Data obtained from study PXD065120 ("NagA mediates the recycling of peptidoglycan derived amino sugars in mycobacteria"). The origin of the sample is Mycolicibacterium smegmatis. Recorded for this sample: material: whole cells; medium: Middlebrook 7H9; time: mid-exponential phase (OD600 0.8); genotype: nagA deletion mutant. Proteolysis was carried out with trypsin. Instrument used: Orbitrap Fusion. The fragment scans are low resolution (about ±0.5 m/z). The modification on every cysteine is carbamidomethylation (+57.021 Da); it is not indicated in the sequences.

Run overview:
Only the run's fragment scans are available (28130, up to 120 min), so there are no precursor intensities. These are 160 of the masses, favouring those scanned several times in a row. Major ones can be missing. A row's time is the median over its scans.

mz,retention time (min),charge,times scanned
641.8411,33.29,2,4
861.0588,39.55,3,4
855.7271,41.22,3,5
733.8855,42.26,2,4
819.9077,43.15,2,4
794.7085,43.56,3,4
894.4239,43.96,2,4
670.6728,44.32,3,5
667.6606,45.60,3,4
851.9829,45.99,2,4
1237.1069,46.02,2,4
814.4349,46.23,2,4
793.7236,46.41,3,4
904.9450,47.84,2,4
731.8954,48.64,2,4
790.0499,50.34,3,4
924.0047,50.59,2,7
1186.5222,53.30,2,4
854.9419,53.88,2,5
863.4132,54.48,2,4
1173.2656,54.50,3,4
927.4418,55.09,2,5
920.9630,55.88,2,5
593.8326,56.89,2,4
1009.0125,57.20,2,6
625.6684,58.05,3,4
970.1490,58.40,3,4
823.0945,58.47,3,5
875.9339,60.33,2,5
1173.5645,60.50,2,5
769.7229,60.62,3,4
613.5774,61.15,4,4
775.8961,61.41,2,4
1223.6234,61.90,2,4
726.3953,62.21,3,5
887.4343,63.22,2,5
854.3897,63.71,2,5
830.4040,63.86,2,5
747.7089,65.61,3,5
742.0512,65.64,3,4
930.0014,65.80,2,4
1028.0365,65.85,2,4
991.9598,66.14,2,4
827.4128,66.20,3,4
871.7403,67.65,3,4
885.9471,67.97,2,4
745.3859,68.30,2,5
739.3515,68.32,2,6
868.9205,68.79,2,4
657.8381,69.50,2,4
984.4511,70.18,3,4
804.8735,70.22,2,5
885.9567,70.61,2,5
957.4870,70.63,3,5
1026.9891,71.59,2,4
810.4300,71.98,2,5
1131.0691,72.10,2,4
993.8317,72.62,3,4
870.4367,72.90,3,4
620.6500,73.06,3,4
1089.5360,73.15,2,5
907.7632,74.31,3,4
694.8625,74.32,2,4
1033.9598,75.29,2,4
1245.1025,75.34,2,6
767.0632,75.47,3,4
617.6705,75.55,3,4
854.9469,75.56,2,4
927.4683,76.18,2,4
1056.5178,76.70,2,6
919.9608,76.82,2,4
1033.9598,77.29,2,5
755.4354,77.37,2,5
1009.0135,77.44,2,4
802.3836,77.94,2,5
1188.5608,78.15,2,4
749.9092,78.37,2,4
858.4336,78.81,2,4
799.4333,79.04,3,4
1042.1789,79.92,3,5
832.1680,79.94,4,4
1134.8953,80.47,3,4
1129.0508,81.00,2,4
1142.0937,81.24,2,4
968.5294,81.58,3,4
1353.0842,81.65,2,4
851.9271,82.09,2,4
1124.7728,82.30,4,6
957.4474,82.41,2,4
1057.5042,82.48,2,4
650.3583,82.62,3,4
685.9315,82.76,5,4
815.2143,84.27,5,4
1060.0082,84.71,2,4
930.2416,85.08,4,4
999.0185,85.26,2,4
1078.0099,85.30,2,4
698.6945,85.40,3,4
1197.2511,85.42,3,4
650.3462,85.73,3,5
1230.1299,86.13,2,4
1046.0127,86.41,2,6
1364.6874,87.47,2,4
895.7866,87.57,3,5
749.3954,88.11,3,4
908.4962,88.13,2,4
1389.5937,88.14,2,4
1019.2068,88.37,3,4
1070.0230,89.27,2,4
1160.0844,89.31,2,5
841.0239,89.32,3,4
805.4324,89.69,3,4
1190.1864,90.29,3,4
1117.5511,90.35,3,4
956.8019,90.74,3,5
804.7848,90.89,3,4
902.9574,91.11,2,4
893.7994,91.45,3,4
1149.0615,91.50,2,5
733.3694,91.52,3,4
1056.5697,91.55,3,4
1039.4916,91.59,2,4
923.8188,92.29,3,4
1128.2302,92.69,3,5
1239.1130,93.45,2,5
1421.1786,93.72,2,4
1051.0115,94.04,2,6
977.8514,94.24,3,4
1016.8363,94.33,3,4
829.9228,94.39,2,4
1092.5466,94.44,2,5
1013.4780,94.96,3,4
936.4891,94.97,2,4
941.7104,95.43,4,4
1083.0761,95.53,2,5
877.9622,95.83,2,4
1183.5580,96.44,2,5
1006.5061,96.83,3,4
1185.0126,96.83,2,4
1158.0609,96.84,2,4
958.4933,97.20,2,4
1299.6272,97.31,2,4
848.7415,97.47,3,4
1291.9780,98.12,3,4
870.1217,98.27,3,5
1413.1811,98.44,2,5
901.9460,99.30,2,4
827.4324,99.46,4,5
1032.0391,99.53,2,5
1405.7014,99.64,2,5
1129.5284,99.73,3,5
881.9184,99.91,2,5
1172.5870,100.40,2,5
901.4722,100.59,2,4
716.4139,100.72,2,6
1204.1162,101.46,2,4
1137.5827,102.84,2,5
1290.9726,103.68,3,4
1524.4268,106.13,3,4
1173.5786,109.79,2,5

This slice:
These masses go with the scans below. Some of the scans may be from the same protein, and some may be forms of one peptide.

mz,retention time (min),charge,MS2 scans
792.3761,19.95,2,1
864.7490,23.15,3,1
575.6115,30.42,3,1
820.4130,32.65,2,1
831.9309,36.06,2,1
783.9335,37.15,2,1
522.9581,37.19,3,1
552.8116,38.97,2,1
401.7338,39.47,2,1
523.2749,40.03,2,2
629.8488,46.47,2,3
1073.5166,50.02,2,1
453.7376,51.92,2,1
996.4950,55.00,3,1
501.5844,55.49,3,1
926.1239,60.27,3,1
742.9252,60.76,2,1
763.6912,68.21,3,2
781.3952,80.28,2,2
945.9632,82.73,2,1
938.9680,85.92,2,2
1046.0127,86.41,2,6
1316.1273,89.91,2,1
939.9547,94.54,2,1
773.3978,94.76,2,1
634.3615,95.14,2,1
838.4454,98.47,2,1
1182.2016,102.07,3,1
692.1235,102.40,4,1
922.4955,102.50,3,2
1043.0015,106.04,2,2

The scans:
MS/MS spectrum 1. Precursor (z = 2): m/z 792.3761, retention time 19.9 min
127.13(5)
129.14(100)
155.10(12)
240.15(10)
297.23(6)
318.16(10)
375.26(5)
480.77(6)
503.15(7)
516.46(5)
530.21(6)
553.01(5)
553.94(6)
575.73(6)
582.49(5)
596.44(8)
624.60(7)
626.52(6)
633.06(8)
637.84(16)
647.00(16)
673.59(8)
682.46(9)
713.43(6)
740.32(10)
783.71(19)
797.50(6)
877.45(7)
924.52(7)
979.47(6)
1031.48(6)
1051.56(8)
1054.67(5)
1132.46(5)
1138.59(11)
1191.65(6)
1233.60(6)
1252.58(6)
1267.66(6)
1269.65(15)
Peak annotations: precursor-H2O^2+ = 783.71, b11^2+ = 647.00, b11-H2O^2+ = 637.84, y11 = 1269.65, b12^2+ = 682.46, b10^2+ = 596.44, y8 = 924.52, b7 = 797.50, y11-H2O^2+ = 626.52, y11-NH3 = 1252.58, b3-H2O = 297.23, b10 = 1191.65, y5 = 530.21, b9 = 1054.67, y4-H2O = 375.26
Possible identities:
1) GEKPFTHEQHTATT: high, 99%
From: Catalase (MSMEI_6052, I7FUD1)

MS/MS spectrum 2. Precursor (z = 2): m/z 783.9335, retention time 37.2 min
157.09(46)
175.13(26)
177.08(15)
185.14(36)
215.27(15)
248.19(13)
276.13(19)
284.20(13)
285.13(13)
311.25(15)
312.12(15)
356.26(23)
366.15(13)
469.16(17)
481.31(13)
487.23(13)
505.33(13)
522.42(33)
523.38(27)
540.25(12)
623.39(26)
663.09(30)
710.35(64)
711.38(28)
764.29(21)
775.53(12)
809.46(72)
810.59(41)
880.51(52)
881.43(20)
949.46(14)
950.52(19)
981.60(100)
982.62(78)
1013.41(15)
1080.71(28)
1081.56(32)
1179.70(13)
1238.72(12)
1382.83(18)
Peak annotations: y9 = 981.60, y9 M+1 = 982.62, y7 = 809.46, y6 = 710.35, y8 = 880.51, a2 or y1-H2O = 157.09, y7 M+1 = 810.59, b2 = 185.14, y4 = 522.42, y6 M+1 = 711.38, y10 = 1080.71, y1 = 175.13, y5 = 623.39, y8 M+1 = 881.43, y14 = 1382.83, b6-H2O = 469.16, y2 = 312.12, b4-H2O = 311.25, b6 = 487.23, y4-NH3 = 505.33, y12 = 1238.72
Possible identities:
1) AIGSGTVTAVSTPIHR: high, 99%
From: Thioesterase superfamily protein (MSMEI_3543, I7GA35)

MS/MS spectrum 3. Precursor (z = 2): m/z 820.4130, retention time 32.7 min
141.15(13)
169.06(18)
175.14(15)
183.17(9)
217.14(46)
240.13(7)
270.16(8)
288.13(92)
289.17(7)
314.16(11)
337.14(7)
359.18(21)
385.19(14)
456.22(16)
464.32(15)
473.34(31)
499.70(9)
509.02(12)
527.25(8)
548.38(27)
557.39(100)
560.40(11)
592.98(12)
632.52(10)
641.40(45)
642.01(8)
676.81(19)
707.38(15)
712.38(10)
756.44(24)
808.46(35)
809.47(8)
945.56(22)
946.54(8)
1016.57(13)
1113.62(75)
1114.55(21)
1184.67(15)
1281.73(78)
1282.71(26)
Peak annotations: y10^2+ = 557.39, b3 = 288.13, y12 = 1281.73, y10 = 1113.62, b2 = 217.14, y12^2+ = 641.40, y7 = 808.46, y4 = 473.34, y10-H2O^2+ = 548.38, y12 M+1 = 1282.71, y8 = 945.56, y10 M+1 = 1114.55, b4 = 359.18, y13^2+ or b14^2+ = 676.81, b5 = 456.22, y11 = 1184.67, y6 = 707.38, y8-H2O^2+ = 464.32, y1 = 175.14, y9 = 1016.57, y11^2+ = 592.98, y9^2+ = 509.02, y5 = 560.40, y12-H2O^2+ = 632.52, y14^2+ = 712.38, y7 M+1 = 809.47, b3-H2O = 270.16, b6 = 527.25, y8 M+1 = 946.54
Possible identities:
1) TDAAPAPAHTFSQGIR: high, 99%
From: Endoribonuclease L-PSP, putative (MSMEG_3782, A0QYT8)

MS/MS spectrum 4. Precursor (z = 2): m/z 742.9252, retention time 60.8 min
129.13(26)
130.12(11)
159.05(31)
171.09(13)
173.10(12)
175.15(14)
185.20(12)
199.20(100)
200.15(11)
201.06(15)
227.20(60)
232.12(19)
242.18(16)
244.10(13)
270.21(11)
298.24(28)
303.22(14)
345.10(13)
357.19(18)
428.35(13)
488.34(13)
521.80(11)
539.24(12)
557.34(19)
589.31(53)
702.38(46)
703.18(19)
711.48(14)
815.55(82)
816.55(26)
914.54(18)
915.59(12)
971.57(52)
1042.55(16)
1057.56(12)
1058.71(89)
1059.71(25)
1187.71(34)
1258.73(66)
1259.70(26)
Peak annotations: a2 = 199.20, y11 = 1058.71, y8 = 815.55, y13 = 1258.73, b2 = 227.20, y6 = 589.31, y10 = 971.57, y7 = 702.38, y12 = 1187.71, b3 = 298.24, y8 M+1 = 816.55, y13 M+1 = 1259.70, y11 M+1 = 1059.71, y2 = 232.12, y9 = 914.54, y4-NH3 = 357.19, y1 = 175.15, y3 = 303.22, y5 = 488.34, y9 M+1 = 915.59, a3 = 270.21
Possible identities:
1) LIAESGVLITNAAGR: high, 99%
From: L-carnitine dehydratase/bile acid-inducible protein F (MSMEG_2468, A0QV70)

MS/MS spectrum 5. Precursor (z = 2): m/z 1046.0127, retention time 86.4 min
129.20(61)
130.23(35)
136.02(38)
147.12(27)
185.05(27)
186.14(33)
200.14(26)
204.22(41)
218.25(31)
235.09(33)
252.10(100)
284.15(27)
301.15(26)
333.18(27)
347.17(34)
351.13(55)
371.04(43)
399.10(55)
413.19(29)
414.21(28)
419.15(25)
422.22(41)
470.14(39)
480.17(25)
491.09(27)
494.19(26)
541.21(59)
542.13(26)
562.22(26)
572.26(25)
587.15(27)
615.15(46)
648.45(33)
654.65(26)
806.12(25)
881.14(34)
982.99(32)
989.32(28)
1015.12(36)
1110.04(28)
Peak annotations: b3 = 252.10, b6 = 541.21, b4 = 399.10, b5 = 470.14, y2 = 218.25, y1 = 147.12, b6 M+1 = 542.13, y2-H2O = 200.14
Possible identities:
1) GGHFAAFEQPELFVEDVAK: fairly high, 90%
From: Epoxide hydrolase (MSMEI_5509, I7GFL3)

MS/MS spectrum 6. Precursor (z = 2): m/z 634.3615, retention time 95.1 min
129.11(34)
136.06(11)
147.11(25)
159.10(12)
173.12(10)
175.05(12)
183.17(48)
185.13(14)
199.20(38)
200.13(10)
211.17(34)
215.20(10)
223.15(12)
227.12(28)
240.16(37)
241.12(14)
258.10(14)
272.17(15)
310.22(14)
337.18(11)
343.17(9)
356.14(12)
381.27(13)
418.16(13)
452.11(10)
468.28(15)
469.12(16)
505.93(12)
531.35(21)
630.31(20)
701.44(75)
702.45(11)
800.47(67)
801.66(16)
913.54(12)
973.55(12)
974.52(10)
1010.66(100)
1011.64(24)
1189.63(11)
Peak annotations: y9 = 1010.66, y6 = 701.44, y7 = 800.47, b2-H2O = 240.16, y9 M+1 = 1011.64, y4 = 531.35, y5 = 630.31, y7 M+1 = 801.66, b4 = 468.28, b2 = 258.10, y3 = 418.16, y8 = 913.54, W immonium = 159.10, y1 = 175.05, y9^2+ = 505.93, y6 M+1 = 702.45, b3-H2O = 337.18, y2-NH3 = 215.20
Possible identities:
1) EQPLVAVLWGR: high, 99%
From: Uracil-DNA glycosylase (ung, A0QV01)

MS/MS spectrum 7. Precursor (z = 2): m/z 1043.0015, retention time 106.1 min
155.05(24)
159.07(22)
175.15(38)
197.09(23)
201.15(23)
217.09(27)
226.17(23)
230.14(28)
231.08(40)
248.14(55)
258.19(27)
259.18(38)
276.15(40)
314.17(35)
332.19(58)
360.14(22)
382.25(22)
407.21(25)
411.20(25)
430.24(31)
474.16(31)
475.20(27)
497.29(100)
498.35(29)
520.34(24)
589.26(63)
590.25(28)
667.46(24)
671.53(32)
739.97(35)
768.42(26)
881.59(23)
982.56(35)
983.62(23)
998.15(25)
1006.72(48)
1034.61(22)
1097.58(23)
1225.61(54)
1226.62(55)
Peak annotations: b5-H2O = 589.26, a2 = 248.14, y10 = 1225.61, y2 or b2 = 276.15, y1 = 175.15, b2-NH3 or y2-NH3 = 259.18, y13^2+ = 739.97, y8 = 982.56, b4-H2O = 474.16, y2-H2O or b2-H2O = 258.19, y6 = 768.42, y3 = 407.21, y5 = 667.46, y4 = 520.34, y8 M+1 = 983.62, y7 = 881.59, y9 = 1097.58, b3-NH3 = 360.14
Possible identities:
1) QFTDDPGVQDTLTFLMTR: high, 99%
From: Catalase (MSMEI_6052, I7FUD1)

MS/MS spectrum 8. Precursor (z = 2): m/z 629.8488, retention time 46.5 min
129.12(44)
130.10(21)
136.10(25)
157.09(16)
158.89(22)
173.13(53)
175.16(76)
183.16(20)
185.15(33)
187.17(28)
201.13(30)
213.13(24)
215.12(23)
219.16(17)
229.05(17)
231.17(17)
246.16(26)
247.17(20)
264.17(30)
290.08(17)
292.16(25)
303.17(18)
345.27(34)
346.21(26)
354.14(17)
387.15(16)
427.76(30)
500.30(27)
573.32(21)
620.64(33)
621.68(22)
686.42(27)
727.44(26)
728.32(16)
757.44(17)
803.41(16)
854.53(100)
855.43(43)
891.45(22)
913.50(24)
Peak annotations: y8 = 854.53, y1 = 175.16, y8 M+1 = 855.43, precursor-H2O^2+ = 620.64, a2 = 264.17, y8^2+ = 427.76, y6 = 686.42, Y immonium = 136.10, b2 = 292.16, b5 = 573.32, y7 = 757.44, y3 or b3-H2O = 387.15, y1-H2O = 157.09
Possible identities:
1) QYLPAGQNVLR: high, 99%
From: Uracil-DNA glycosylase (ung, A0QV01)

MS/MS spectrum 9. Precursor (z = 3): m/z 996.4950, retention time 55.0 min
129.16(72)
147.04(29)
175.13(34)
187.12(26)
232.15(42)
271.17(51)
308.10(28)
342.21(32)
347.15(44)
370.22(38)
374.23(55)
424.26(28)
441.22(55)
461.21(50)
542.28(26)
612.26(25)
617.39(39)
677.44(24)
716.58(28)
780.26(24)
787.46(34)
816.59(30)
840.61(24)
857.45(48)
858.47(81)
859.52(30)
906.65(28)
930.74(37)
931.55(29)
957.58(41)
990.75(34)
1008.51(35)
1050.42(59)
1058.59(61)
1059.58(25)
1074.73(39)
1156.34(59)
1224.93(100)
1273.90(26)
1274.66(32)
Peak annotations: y24^2+ = 1224.93, y9 = 858.47, a2 or y1-H2O = 129.16, y11 = 1058.59, y23^2+ = 1156.34, b5 = 441.22, y4 = 374.23, b3 = 271.17, y10 = 957.58, y6 = 617.39, y22^2+ = 1074.73, b4 = 370.22, y8 = 787.46, precursor-H2O^3+ = 990.75, y9 M+1 = 859.52, y1 = 147.04, b5-NH3 = 424.26, y7 or y22^3+ = 716.58, y27^3+ = 906.65, y25^2+ = 1273.90, y11 M+1 = 1059.58, y16^2+ = 780.26, b7 = 677.44, b8 or y9-H2O = 840.61
Possible identities:
1) GVNVAVHYNSASTEADADKTVAAVQDAGVK: high, 99%
From: Short-chain dehydrogenase/reductase SDR (MSMEI_4230, I7GBW4)

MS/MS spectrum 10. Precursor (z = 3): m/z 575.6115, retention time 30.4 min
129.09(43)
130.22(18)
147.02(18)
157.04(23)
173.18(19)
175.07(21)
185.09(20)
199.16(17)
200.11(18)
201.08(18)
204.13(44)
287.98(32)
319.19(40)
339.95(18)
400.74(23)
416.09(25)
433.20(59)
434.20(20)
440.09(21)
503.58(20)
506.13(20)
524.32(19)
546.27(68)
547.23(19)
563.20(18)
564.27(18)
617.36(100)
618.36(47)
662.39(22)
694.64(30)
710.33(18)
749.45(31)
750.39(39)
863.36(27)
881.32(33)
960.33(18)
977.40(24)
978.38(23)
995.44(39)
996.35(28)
Peak annotations: y6 = 617.36, y5 = 546.27, y4 = 433.20, y6 M+1 = 618.36, y2 = 204.13, y1-H2O = 129.09, y3 = 319.19, b10 = 995.44, b9 = 881.32, b10 M+1 = 996.35, b9-H2O = 863.36, y4-NH3 = 416.09, b10-H2O = 977.40, y15^3+ = 503.58, y4 M+1 = 434.20, y5 M+1 = 547.23, b5 = 524.32, b7 = 710.33, y1 = 147.02, b2-H2O = 199.16
Possible identities:
1) ESGLHADGNNIAINDGK: high, 99%
From: Histidine triad (HIT) protein (MSMEI_4900, I7GEJ9)

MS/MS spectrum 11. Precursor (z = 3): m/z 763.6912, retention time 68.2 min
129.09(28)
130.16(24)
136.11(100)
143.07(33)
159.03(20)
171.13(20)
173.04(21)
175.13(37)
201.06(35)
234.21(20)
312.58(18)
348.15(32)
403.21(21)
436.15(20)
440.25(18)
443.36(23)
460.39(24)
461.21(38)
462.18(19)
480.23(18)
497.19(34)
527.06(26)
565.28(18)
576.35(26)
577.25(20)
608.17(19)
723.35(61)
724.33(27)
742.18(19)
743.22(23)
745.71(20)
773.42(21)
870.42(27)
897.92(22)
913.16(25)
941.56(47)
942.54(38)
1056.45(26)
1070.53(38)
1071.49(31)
Peak annotations: Y immonium = 136.11, y6 = 723.35, b9 or y8 = 941.56, b10 = 1070.53, y4 = 461.21, y3 = 348.15, b10 M+1 = 1071.49, y1-H2O = 129.09, b8 = 870.42, y9 = 1056.45, y5 = 576.35, y2 = 234.21
Possible identities:
1) KPIAETTEAEYDSMFDINSK: high, 99%
From: Short-chain dehydrogenase/reductase SDR (MSMEI_4230, I7GBW4)

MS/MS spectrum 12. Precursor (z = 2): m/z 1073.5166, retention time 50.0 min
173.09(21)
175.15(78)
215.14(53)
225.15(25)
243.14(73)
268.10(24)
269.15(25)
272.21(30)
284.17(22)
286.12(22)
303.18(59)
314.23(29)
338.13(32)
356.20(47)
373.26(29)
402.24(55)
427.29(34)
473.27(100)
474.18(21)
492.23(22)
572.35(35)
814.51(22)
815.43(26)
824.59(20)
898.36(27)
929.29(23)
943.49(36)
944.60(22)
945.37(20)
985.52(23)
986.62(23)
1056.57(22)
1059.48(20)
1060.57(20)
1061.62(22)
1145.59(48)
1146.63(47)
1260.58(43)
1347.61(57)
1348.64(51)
Peak annotations: y4 = 473.27, y1 = 175.15, b2 = 243.14, y2 = 303.18, y12 = 1347.61, y3 = 402.24, a2 = 215.14, y12 M+1 = 1348.64, y10 = 1145.59, b3 = 356.20, y11 = 1260.58, y8 = 943.49, y5 = 572.35, b4 = 427.29, b3-H2O = 338.13, b2-H2O = 225.15, y7 = 814.51, y8 M+1 = 944.60, y2-NH3 = 286.12, y4 M+1 = 474.18
Possible identities:
1) ELIATEAASDSDENQVAVQR: high, 99%
From: Transcription elongation factor GreA (MSMEG_6292, A0R5S2)

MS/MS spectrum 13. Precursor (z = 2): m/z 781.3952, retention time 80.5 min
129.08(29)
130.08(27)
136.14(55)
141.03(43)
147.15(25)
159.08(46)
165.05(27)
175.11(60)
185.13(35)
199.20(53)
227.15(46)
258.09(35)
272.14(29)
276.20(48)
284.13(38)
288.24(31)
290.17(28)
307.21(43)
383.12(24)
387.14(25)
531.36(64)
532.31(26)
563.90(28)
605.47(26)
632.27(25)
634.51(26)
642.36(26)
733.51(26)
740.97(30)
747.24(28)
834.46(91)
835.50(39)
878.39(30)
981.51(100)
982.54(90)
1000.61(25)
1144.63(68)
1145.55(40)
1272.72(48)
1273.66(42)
Peak annotations: y8 = 981.51, y7 = 834.46, y9 = 1144.63, y1 = 175.11, Y immonium = 136.14, y10 = 1272.72, y10 M+1 = 1273.66, y9 M+1 = 1145.55, y7 M+1 = 835.50, y2 = 288.24, b3-H2O = 272.14, y9-H2O^2+ = 563.90, b3 = 290.17, y6 = 733.51, y5 = 605.47, y3 = 387.14
Possible identities:
1) AAM[+15.9949]QYFTQAFVLR: high, 99%
From: Catalase (MSMEI_6052, I7FUD1)

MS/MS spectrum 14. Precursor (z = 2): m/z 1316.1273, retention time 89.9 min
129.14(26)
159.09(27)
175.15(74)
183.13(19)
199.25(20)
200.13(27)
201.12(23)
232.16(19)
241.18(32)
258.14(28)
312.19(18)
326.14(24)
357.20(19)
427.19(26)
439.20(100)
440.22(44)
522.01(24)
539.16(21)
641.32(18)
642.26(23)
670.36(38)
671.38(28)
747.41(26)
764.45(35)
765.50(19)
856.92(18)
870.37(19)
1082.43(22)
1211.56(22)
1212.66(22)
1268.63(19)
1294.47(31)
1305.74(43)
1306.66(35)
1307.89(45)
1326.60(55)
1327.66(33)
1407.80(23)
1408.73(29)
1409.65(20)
Peak annotations: y3 = 439.20, y1 = 175.15, b11 = 1326.60, y11 = 1305.74, b5 = 670.36, y11 M+1 = 1306.66, y6 = 764.45, b11 M+1 = 1327.66, b2-NH3 = 241.18, b2 = 258.14, W immonium = 159.09, y6-NH3 = 747.41, b3-NH3 = 427.19, b10 = 1211.56, y6 M+1 = 765.50
Possible identities:
1) TRWPEPETVDDWGQGIPLDYTR: fairly high, 90%
From: Epoxide hydrolase (MSMEI_5509, I7GFL3)

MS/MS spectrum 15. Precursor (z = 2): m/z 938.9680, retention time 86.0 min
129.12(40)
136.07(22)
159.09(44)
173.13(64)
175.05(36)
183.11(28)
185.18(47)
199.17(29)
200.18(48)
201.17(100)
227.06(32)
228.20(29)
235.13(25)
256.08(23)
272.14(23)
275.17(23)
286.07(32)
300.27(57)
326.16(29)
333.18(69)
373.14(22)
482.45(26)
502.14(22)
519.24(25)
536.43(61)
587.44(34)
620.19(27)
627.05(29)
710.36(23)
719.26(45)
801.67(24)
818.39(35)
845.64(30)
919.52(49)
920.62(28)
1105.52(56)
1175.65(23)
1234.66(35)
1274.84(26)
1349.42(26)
Peak annotations: b2 = 201.17, y3 = 333.18, a2 = 173.13, b3 = 300.27, y10 = 1105.52, y9 = 919.52, y7 = 719.26, W immonium = 159.09, y1 = 175.05, y8 = 818.39, y11 = 1234.66, b2-H2O = 183.11, y9 M+1 = 920.62, y6 = 620.19, y12 = 1349.42, y5 = 519.24, a3 = 272.14, y5-NH3 = 502.14
Possible identities:
1) TVVLDDEWTVVTADGTR: high, 99%
From: Methionine aminopeptidase (map-1, I7FYA7)

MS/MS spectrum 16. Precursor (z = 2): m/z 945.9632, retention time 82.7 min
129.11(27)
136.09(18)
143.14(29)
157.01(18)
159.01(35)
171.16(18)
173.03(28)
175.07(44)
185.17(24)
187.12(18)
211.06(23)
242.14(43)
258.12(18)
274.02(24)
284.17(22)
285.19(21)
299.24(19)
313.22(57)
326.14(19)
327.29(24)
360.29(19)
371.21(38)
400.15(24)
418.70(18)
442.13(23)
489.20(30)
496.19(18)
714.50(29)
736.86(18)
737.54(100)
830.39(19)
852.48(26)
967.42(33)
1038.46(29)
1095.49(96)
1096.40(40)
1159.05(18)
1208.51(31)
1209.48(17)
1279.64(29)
Peak annotations: y10 = 1095.49, b4 = 313.22, y1 = 175.07, b3 = 242.14, y10 M+1 = 1096.40, y8 = 967.42, y11 = 1208.51, y4 = 489.20, a2 = 143.14, y9 = 1038.46, y12 = 1279.64, y7 = 852.48, y3 = 360.29, b2 = 171.16, y11 M+1 = 1209.48
Possible identities:
1) AVAALGEALGADFTDEGQR: high, 99%
From: L-carnitine dehydratase/bile acid-inducible protein F (MSMEG_2468, A0QV70)

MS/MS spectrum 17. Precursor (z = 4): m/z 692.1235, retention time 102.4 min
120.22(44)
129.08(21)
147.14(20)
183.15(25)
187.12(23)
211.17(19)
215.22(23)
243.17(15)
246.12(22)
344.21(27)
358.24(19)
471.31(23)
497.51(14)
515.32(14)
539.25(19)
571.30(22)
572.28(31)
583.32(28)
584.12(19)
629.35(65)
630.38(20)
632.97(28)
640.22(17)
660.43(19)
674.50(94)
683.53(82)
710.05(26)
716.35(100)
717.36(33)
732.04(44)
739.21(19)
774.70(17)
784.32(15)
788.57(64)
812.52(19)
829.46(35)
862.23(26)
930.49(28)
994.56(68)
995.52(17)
Peak annotations: y8 = 716.35, b13-H2O^2+ = 674.50, b13^2+ = 683.53, y7 = 629.35, b15^2+ = 788.57, F immonium = 120.22, b14^2+ = 732.04, y9 = 829.46, y8 M+1 = 717.36, y6 = 572.28, b12^2+ = 632.97, y10 = 930.49, b11^2+ = 583.32, y3-NH3 = 344.21, b16^2+ = 862.23, y2 = 246.12, y1-H2O = 129.08, y1 = 147.14, y7 M+1 = 630.38, b6-H2O = 640.22, y23^3+ = 784.32, y5 = 515.32
Possible identities:
1) DGKDEIIHSVAVTPLFLTLSGGGPDVK: high, 99%
From: Catalase (MSMEI_6052, I7FUD1)

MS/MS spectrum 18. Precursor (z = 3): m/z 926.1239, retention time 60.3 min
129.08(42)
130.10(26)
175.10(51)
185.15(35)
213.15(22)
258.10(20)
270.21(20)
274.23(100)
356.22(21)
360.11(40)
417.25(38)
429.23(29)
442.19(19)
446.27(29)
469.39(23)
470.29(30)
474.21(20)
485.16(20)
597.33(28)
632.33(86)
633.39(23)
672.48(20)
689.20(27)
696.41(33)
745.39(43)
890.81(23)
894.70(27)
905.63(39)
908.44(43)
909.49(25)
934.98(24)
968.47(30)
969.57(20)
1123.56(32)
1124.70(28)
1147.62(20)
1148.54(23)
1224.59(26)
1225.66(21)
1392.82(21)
Peak annotations: y2 = 274.23, y6 = 632.33, y1 = 175.10, y8 = 908.44, y7 = 745.39, b7 = 696.41, y10 = 1123.56, b10 = 968.47, y4-NH3 = 429.23, y4 = 446.27, b6 = 597.33, y10 M+1 = 1124.70, y11 = 1224.59, y8 M+1 = 909.49, b19^2+ = 934.98, y6 M+1 = 633.39, b5 = 469.39, y11 M+1 = 1225.66, y13 = 1392.82, b4 = 356.22, b10^2+ = 485.16, b10 M+1 = 969.57
Possible identities:
1) KGGLLQVSGQGPM[+15.9949]DPATNTYIGEGDVR: high, 99%
From: Endoribonuclease L-PSP, putative (MSMEG_3782, A0QYT8)

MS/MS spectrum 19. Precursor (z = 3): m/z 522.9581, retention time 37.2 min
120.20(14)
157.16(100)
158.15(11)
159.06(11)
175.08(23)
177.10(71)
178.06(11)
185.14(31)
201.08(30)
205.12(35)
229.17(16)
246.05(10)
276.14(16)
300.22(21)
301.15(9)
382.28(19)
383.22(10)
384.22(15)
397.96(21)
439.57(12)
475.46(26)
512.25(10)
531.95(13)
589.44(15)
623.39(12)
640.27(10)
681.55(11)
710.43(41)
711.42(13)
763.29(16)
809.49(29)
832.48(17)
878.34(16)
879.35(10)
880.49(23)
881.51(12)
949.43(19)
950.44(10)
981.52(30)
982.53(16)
The same neutral mass as scan 2, in a different charge state and at about the same time. Recurring here: scan 2's b2, y1, y5, y6, y7, y8 and y9.
Peak annotations: a2 = 157.16, y6 = 710.43, b2 = 185.14, y9 = 981.52, y7 = 809.49, y1 = 175.08, y8 = 880.49, y9 M+1 = 982.53, y10-H2O^2+ = 531.95, y6 M+1 = 711.42, y5 = 623.39, y8 M+1 = 881.51
Possible identities:
1) AIGSGTVTAVSTPIHR: fairly high, 90%
From: Thioesterase superfamily protein (MSMEI_3543, I7GA35)

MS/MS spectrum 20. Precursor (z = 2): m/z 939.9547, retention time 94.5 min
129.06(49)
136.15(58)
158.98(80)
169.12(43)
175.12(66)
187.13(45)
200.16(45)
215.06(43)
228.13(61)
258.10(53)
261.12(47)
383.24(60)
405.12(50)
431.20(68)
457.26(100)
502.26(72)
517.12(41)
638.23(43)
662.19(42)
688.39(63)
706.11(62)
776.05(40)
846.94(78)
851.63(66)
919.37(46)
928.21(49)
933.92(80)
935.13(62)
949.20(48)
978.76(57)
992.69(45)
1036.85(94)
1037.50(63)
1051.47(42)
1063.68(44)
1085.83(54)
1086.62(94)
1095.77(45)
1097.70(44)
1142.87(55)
Peak annotations: y16^2+ = 846.94, y5 = 502.26, y4 = 431.20, y7 = 851.63, y6 = 688.39, b3 = 383.24, Y immonium = 136.15, y1-H2O = 129.06, y2 = 261.12, b6-H2O = 638.23, y9 = 1051.47
Possible identities:
1) WPVTDGGDSIYWAGLNK: high, 99%
From: L-carnitine dehydratase/bile acid-inducible protein F (MSMEG_2468, A0QV70)

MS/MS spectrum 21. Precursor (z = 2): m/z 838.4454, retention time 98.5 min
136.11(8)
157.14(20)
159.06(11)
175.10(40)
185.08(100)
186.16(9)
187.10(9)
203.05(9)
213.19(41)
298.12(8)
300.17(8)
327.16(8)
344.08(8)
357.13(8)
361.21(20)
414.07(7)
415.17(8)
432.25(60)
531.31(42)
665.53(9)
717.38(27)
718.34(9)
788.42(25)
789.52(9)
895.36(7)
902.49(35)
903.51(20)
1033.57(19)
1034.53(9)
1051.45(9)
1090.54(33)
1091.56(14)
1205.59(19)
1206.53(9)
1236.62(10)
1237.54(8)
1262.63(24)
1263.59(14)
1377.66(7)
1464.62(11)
Peak annotations: b2 = 185.08, y1 = 175.10, a2 or y1-H2O = 157.14, b14-H2O = 1205.59, y9-H2O = 1033.57, y12 = 1236.62, y9 = 1051.45, y5 = 665.53, b14-H2O M+1 = 1206.53, b3 = 298.12, y12 M+1 = 1237.54, y7 = 895.36
Possible identities:
1) AILAAGGAGVDDVLMFR: fairly high, 90%
From: Endoribonuclease L-PSP, putative (MSMEG_3782, A0QYT8)

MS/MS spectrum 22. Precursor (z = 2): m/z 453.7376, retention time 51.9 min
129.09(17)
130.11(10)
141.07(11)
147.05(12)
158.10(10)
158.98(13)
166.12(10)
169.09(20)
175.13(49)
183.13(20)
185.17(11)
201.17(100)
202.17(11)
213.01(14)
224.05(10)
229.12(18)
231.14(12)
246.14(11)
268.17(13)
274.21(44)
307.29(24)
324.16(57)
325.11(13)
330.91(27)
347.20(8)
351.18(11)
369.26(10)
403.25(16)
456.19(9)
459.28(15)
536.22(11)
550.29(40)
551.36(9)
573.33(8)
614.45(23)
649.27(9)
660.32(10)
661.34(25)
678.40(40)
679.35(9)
Peak annotations: a2 = 201.17, y1 = 175.13, y2 = 274.21, y4 = 550.29, y5 = 678.40, y5-NH3 = 661.34, b2 = 229.12, y3 = 403.25, y1-NH3 = 158.10, y5-H2O = 660.32, y4 M+1 = 551.36, y5 M+1 = 679.35
Possible identities:
1) DLQFEVR: high, 99%
From: Catalase (MSMEI_6052, I7FUD1)

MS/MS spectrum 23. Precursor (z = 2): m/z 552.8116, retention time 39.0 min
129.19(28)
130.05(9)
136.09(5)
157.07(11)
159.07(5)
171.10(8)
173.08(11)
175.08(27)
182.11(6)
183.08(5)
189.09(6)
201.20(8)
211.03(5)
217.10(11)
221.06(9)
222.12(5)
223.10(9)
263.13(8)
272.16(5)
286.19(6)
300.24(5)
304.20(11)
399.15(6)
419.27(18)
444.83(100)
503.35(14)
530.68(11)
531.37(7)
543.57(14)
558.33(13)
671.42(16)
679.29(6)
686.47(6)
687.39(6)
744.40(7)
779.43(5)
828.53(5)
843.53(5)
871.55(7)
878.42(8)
Peak annotations: y7^2+ = 444.83, y1 = 175.08, y3 = 419.27, y5-NH3 = 671.42, y4-NH3 = 558.33, b2 = 217.10, b3 = 304.20, y1-H2O = 157.07, y7-NH3 = 871.55, b3-H2O = 286.19, b4-H2O = 399.15, b6 = 686.47, a2 = 189.09
Possible identities:
1) TDSLIRPFR: high, 99%
From: Epoxide hydrolase (MSMEI_5509, I7GFL3)

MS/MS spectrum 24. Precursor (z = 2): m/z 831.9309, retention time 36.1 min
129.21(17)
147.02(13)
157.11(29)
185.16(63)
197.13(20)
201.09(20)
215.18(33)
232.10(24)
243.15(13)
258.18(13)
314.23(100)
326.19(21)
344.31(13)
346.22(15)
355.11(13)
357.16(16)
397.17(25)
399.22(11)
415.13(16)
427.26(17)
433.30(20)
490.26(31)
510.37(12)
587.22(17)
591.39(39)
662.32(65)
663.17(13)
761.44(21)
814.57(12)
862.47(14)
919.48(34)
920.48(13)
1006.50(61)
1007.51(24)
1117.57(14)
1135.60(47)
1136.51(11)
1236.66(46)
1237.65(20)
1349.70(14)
Peak annotations: b3 = 314.23, y7 = 662.32, b2 = 185.16, y11 = 1006.50, y12 = 1135.60, y13 = 1236.66, y6 = 591.39, y10 = 919.48, y5 = 490.26, a2 = 157.11, y11 M+1 = 1007.51, y8 = 761.44, y4 = 433.30, y13 M+1 = 1237.65, b4 = 427.26, y1-H2O = 129.21, y3 = 346.22, y9 = 862.47, y12-H2O = 1117.57, y14 = 1349.70, y10 M+1 = 920.48, y2-NH3 = 258.18, y1 = 147.02, y7 M+1 = 663.17, b5-H2O = 510.37, a4 = 399.22, y12 M+1 = 1136.51
Possible identities:
1) IAELTESGTVATGSAQK: high, 99%
From: L-carnitine dehydratase/bile acid-inducible protein F (MSMEG_2468, A0QV70)

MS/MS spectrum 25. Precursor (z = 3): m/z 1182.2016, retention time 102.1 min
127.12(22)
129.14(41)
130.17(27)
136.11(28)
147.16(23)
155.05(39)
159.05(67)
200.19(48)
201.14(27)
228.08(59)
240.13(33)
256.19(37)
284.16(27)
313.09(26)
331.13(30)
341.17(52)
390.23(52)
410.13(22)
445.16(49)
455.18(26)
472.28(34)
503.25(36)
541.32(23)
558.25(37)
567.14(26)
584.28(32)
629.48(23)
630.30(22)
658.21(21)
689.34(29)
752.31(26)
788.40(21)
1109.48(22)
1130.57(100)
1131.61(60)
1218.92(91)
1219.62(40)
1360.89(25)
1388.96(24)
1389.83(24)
Peak annotations: y10 = 1130.57, y21^2+ = 1218.92, W immonium = 159.05, y10 M+1 = 1131.61, b4^2+ = 228.08, b3 = 341.17, y4 = 390.23, y1-H2O = 129.14, b2 = 155.05, y5 = 503.25, b5 = 584.28, y6 = 689.34, Y immonium = 136.11, b7-NH3 = 752.31, a3 = 313.09, b5-NH3 = 567.14, b4 = 455.18, y24^2+ = 1388.96, y1 = 147.16, a2 = 127.12, b10 = 1109.48
Possible identities:
1) GPWNEGQGPWPGGMEWEYVEKPESQWLGGEK: fairly high, 90%
From: Catalase (MSMEI_6052, I7FUD1)

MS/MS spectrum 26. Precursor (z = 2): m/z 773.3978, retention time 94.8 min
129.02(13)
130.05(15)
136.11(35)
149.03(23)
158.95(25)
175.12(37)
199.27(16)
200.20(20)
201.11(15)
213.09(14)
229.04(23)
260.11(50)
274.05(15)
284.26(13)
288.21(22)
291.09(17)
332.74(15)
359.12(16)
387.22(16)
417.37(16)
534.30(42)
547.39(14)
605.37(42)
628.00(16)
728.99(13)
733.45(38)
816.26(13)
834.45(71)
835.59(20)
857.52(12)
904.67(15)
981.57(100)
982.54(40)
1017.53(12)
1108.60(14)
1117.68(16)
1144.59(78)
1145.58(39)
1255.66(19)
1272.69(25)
Relative to scan 13, this peptide measures about 15.99 Da lighter. The peaks in common include scan 13's y2, y3, y5, y6, y7, y8, y9 and y10. Moved by the same mass: that scan's b3 to 274.05.
Peak annotations: y8 = 981.57, y9 = 1144.59, y7 = 834.45, y4 = 534.30, y5 = 605.37, y8 M+1 = 982.54, y9 M+1 = 1145.58, y6 = 733.45, y1 = 175.12, Y immonium = 136.11, y10 = 1272.69, y2 = 288.21, y7 M+1 = 835.59, y10-NH3 = 1255.66, y10-H2O^2+ = 628.00, y3 = 387.22, b3 = 274.05, y12-H2O^2+ = 728.99
Possible identities:
1) AAMQYFTQAFVLR: high, 99%
From: Catalase (MSMEI_6052, I7FUD1)

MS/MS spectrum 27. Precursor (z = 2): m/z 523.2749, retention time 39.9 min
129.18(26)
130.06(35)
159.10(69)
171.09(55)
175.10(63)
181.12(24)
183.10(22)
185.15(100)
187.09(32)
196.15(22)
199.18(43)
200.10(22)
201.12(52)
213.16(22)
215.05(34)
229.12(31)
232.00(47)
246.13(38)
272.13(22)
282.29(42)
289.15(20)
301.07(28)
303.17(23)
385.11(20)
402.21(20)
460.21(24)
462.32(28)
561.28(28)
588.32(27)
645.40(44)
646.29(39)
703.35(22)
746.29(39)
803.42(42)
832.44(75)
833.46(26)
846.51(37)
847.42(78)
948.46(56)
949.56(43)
Peak annotations: y8 = 847.42, W immonium = 159.10, y1 = 175.10, y9 = 948.46, a2 = 171.09, y2 = 232.00, y6 = 645.40, y9 M+1 = 949.56, b2 = 199.18, y7 = 746.29, y5 = 588.32, b2-H2O = 181.12, a3 = 272.13, y4-NH3 = 385.11, y4 = 402.21
Possible identities:
1) PTTTGWGIGR: high, 99%
From: Epoxide hydrolase (MSMEI_5509, I7GFL3)

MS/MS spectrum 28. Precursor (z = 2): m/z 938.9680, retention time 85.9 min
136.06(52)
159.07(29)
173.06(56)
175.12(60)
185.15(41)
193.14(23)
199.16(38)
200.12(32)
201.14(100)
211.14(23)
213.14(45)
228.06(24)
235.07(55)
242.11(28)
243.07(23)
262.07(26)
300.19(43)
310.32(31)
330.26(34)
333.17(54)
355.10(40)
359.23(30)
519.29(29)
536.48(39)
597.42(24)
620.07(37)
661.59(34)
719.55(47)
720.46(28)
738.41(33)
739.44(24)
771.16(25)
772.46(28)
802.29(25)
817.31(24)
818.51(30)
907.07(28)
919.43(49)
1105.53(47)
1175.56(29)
The same precursor as scan 15 and at about the same time. Recurring here: scan 15's b3, y1, y3, y5, y7, y8, y9 and y10.
Peak annotations: b2 = 201.14, y1 = 175.12, a2 = 173.06, y3 = 333.17, y9 = 919.43, y10 = 1105.53, y7 = 719.55, b3 = 300.19, y8 = 818.51, W immonium = 159.07, y5 = 519.29, y7 M+1 = 720.46, b7 = 772.46
Possible identities:
1) TVVLDDEWTVVTADGTR: high, 99%
From: Methionine aminopeptidase (map-1, I7FYA7)

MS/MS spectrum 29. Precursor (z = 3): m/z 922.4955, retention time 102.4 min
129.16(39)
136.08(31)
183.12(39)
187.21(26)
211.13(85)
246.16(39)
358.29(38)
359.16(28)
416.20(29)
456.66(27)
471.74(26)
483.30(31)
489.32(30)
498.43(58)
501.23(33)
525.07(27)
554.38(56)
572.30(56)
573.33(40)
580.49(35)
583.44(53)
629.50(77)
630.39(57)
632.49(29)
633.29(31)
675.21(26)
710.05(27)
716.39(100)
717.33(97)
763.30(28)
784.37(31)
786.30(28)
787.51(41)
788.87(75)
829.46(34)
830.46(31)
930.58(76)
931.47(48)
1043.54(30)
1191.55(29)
The same neutral mass as scan 17, at another charge and at about the same time. Recurring here: scan 17's b15^2+, y2, y6, y7, y8, y9, y10 and y23^3+.
Peak annotations: y8 = 716.39, y7 = 629.50, y10 = 930.58, b15^2+ = 788.87, b9^2+ = 498.43, y6 = 572.30, b11^2+ = 583.44, y10 M+1 = 931.47, y1-H2O = 129.16, y2 = 246.16, y9 = 829.46, y23^3+ = 784.37, y11 = 1043.54, b9-H2O^2+ = 489.32, b4 = 416.20
Possible identities:
1) DGKDEIIHSVAVTPLFLTLSGGGPDVK: fairly high, 90%
From: Catalase (MSMEI_6052, I7FUD1)

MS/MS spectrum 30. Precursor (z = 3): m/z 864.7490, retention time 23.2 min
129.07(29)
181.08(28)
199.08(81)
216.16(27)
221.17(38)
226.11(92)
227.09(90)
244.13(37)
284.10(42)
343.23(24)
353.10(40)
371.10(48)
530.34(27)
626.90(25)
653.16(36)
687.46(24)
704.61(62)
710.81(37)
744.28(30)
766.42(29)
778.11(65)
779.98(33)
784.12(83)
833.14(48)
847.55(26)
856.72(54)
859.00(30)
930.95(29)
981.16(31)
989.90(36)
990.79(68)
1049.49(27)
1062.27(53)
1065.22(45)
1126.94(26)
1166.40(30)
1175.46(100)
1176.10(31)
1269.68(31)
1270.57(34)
Peak annotations: y22^2+ = 1175.46, b2-H2O = 226.11, y15^2+ = 856.72, y20^2+ = 1062.27, y2 = 221.17, b2 = 244.13, b14^2+ = 710.81, y18^2+ = 989.90, y11 = 1269.68, precursor-H2O^3+ = 859.00, a2 = 216.16, b11-NH3 = 1049.49, y5 = 530.34, y21^2+ = 1126.94, y15-H2O^2+ = 847.55
Possible identities:
1) ENPEGSPAVKGEKPFTHEQHTATT: fairly high, 90%
From: Catalase (MSMEI_6052, I7FUD1)

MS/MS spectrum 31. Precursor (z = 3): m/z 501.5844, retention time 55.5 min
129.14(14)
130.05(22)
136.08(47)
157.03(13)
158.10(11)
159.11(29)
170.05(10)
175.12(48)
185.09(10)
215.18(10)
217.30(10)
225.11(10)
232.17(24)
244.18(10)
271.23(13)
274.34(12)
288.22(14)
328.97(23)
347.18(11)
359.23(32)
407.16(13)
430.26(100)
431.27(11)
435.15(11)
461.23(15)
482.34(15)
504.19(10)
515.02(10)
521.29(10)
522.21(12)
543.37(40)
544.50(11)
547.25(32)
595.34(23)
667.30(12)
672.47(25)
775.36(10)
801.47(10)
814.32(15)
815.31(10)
Peak annotations: y4 = 430.26, y1 = 175.12, Y immonium = 136.08, y5 = 543.37, y3 = 359.23, W immonium = 159.11, y6 = 672.47, y2 = 288.22, y2-NH3 = 271.23, b6-H2O^2+ = 407.16, b4-NH3 = 522.21, b3-NH3 = 435.15, y4 M+1 = 431.27, y5 M+1 = 544.50, y7 = 801.47, b4-H2O = 521.29
Possible identities:
1) QWHSYEELAALR: high, 99%
From: L-carnitine dehydratase/bile acid-inducible protein F (MSMEG_2468, A0QV70)

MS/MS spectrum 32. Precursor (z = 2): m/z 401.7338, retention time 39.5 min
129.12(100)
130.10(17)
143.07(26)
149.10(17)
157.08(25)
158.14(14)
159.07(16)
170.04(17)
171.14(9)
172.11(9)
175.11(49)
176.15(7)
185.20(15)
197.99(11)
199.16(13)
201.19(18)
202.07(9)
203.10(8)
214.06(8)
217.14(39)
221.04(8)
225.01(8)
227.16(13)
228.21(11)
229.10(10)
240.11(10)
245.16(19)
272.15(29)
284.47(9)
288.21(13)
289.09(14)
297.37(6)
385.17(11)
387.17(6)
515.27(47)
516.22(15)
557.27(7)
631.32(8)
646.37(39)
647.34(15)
Peak annotations: a2 = 129.12, y1 = 175.11, y4 = 515.27, y5 = 646.37, y2-NH3 = 272.15, b2 = 157.08, y4 M+1 = 516.22, y5 M+1 = 647.34, y2 = 289.09, b3 = 288.21, y3-NH3 = 385.17
Possible identities:
1) GVMLLNR: fairly high, 95%
From: Uracil-DNA glycosylase (ung, A0QV01)

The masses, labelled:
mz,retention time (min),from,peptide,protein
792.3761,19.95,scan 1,GEKPFTHEQHTATT,Catalase (I7FUD1)
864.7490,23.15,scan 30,ENPEGSPAVKGEKPFTHEQHTATT,Catalase (I7FUD1)
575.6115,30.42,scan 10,ESGLHADGNNIAINDGK,Histidine triad (HIT) protein (I7GEJ9)
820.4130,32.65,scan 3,TDAAPAPAHTFSQGIR,"Endoribonuclease L-PSP, putative (A0QYT8)"
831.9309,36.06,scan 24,IAELTESGTVATGSAQK,L-carnitine dehydratase/bile acid-inducible protein F (A0QV70)
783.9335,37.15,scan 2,AIGSGTVTAVSTPIHR,Thioesterase superfamily protein (I7GA35)
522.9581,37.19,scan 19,AIGSGTVTAVSTPIHR,Thioesterase superfamily protein (I7GA35)
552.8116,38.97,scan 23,TDSLIRPFR,Epoxide hydrolase (I7GFL3)
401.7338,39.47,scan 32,GVMLLNR,ung
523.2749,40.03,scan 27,PTTTGWGIGR,Epoxide hydrolase (I7GFL3)
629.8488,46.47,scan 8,QYLPAGQNVLR,ung
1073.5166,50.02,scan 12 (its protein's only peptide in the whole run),ELIATEAASDSDENQVAVQR,Transcription elongation factor GreA (A0R5S2) (rests on one peptide)
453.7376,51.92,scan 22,DLQFEVR,Catalase (I7FUD1)
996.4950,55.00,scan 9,GVNVAVHYNSASTEADADKTVAAVQDAGVK,Short-chain dehydrogenase/reductase SDR (I7GBW4)
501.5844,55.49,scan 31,QWHSYEELAALR,L-carnitine dehydratase/bile acid-inducible protein F (A0QV70)
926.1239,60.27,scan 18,KGGLLQVSGQGPM[+15.9949]DPATNTYIGEGDVR,"Endoribonuclease L-PSP, putative (A0QYT8)"
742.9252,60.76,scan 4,LIAESGVLITNAAGR,L-carnitine dehydratase/bile acid-inducible protein F (A0QV70)
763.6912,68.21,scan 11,KPIAETTEAEYDSMFDINSK,Short-chain dehydrogenase/reductase SDR (I7GBW4)
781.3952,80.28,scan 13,AAM[+15.9949]QYFTQAFVLR,Catalase (I7FUD1)
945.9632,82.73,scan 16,AVAALGEALGADFTDEGQR,L-carnitine dehydratase/bile acid-inducible protein F (A0QV70)
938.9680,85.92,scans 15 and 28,TVVLDDEWTVVTADGTR,map-1
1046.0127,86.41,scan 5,GGHFAAFEQPELFVEDVAK,Epoxide hydrolase (I7GFL3)
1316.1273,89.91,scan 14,TRWPEPETVDDWGQGIPLDYTR,Epoxide hydrolase (I7GFL3)
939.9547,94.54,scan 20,WPVTDGGDSIYWAGLNK,L-carnitine dehydratase/bile acid-inducible protein F (A0QV70)
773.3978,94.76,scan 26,AAMQYFTQAFVLR,Catalase (I7FUD1)
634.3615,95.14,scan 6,EQPLVAVLWGR,ung
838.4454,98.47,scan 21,AILAAGGAGVDDVLMFR,"Endoribonuclease L-PSP, putative (A0QYT8)"
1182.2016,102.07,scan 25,GPWNEGQGPWPGGMEWEYVEKPESQWLGGEK,Catalase (I7FUD1)
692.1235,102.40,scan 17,DGKDEIIHSVAVTPLFLTLSGGGPDVK,Catalase (I7FUD1)
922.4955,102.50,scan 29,DGKDEIIHSVAVTPLFLTLSGGGPDVK,Catalase (I7FUD1)
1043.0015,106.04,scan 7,QFTDDPGVQDTLTFLMTR,Catalase (I7FUD1)

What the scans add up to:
- Scans 1, 7, 13, 17, 22, 25, 26, 29 and 30: 7 peptides of Catalase (MSMEI_6052, I7FUD1). These scans cover residues 7-13, 38-50, 106-132, 173-190, 236-266 and 274-297 of its 297 residues.
- Scans 3, 18 and 21: 3 peptides of Endoribonuclease L-PSP, putative (MSMEG_3782, A0QYT8). These scans cover residues 9-51 and 63-79 of its 135 residues.
- Scans 4, 16, 20, 24 and 31: 5 peptides of L-carnitine dehydratase/bile acid-inducible protein F (MSMEG_2468, A0QV70). These scans cover residues 58-74, 95-121, 270-288 and 395-411 of its 411 residues.
- Scans 5, 14, 23 and 27: 4 peptides of Epoxide hydrolase (MSMEI_5509, I7GFL3). These scans cover residues 2-10, 28-49, 139-148 and 346-364 of its 370 residues.
- Scans 6, 8 and 32: 3 peptides of Uracil-DNA glycosylase (ung, A0QV01). These scans cover residues 41-51, 122-128 and 160-170 of its 227 residues.
- Scans 9 and 11: 2 peptides of Short-chain dehydrogenase/reductase SDR (MSMEI_4230, I7GBW4). These scans cover residues 30-59 and 100-119 of its 249 residues.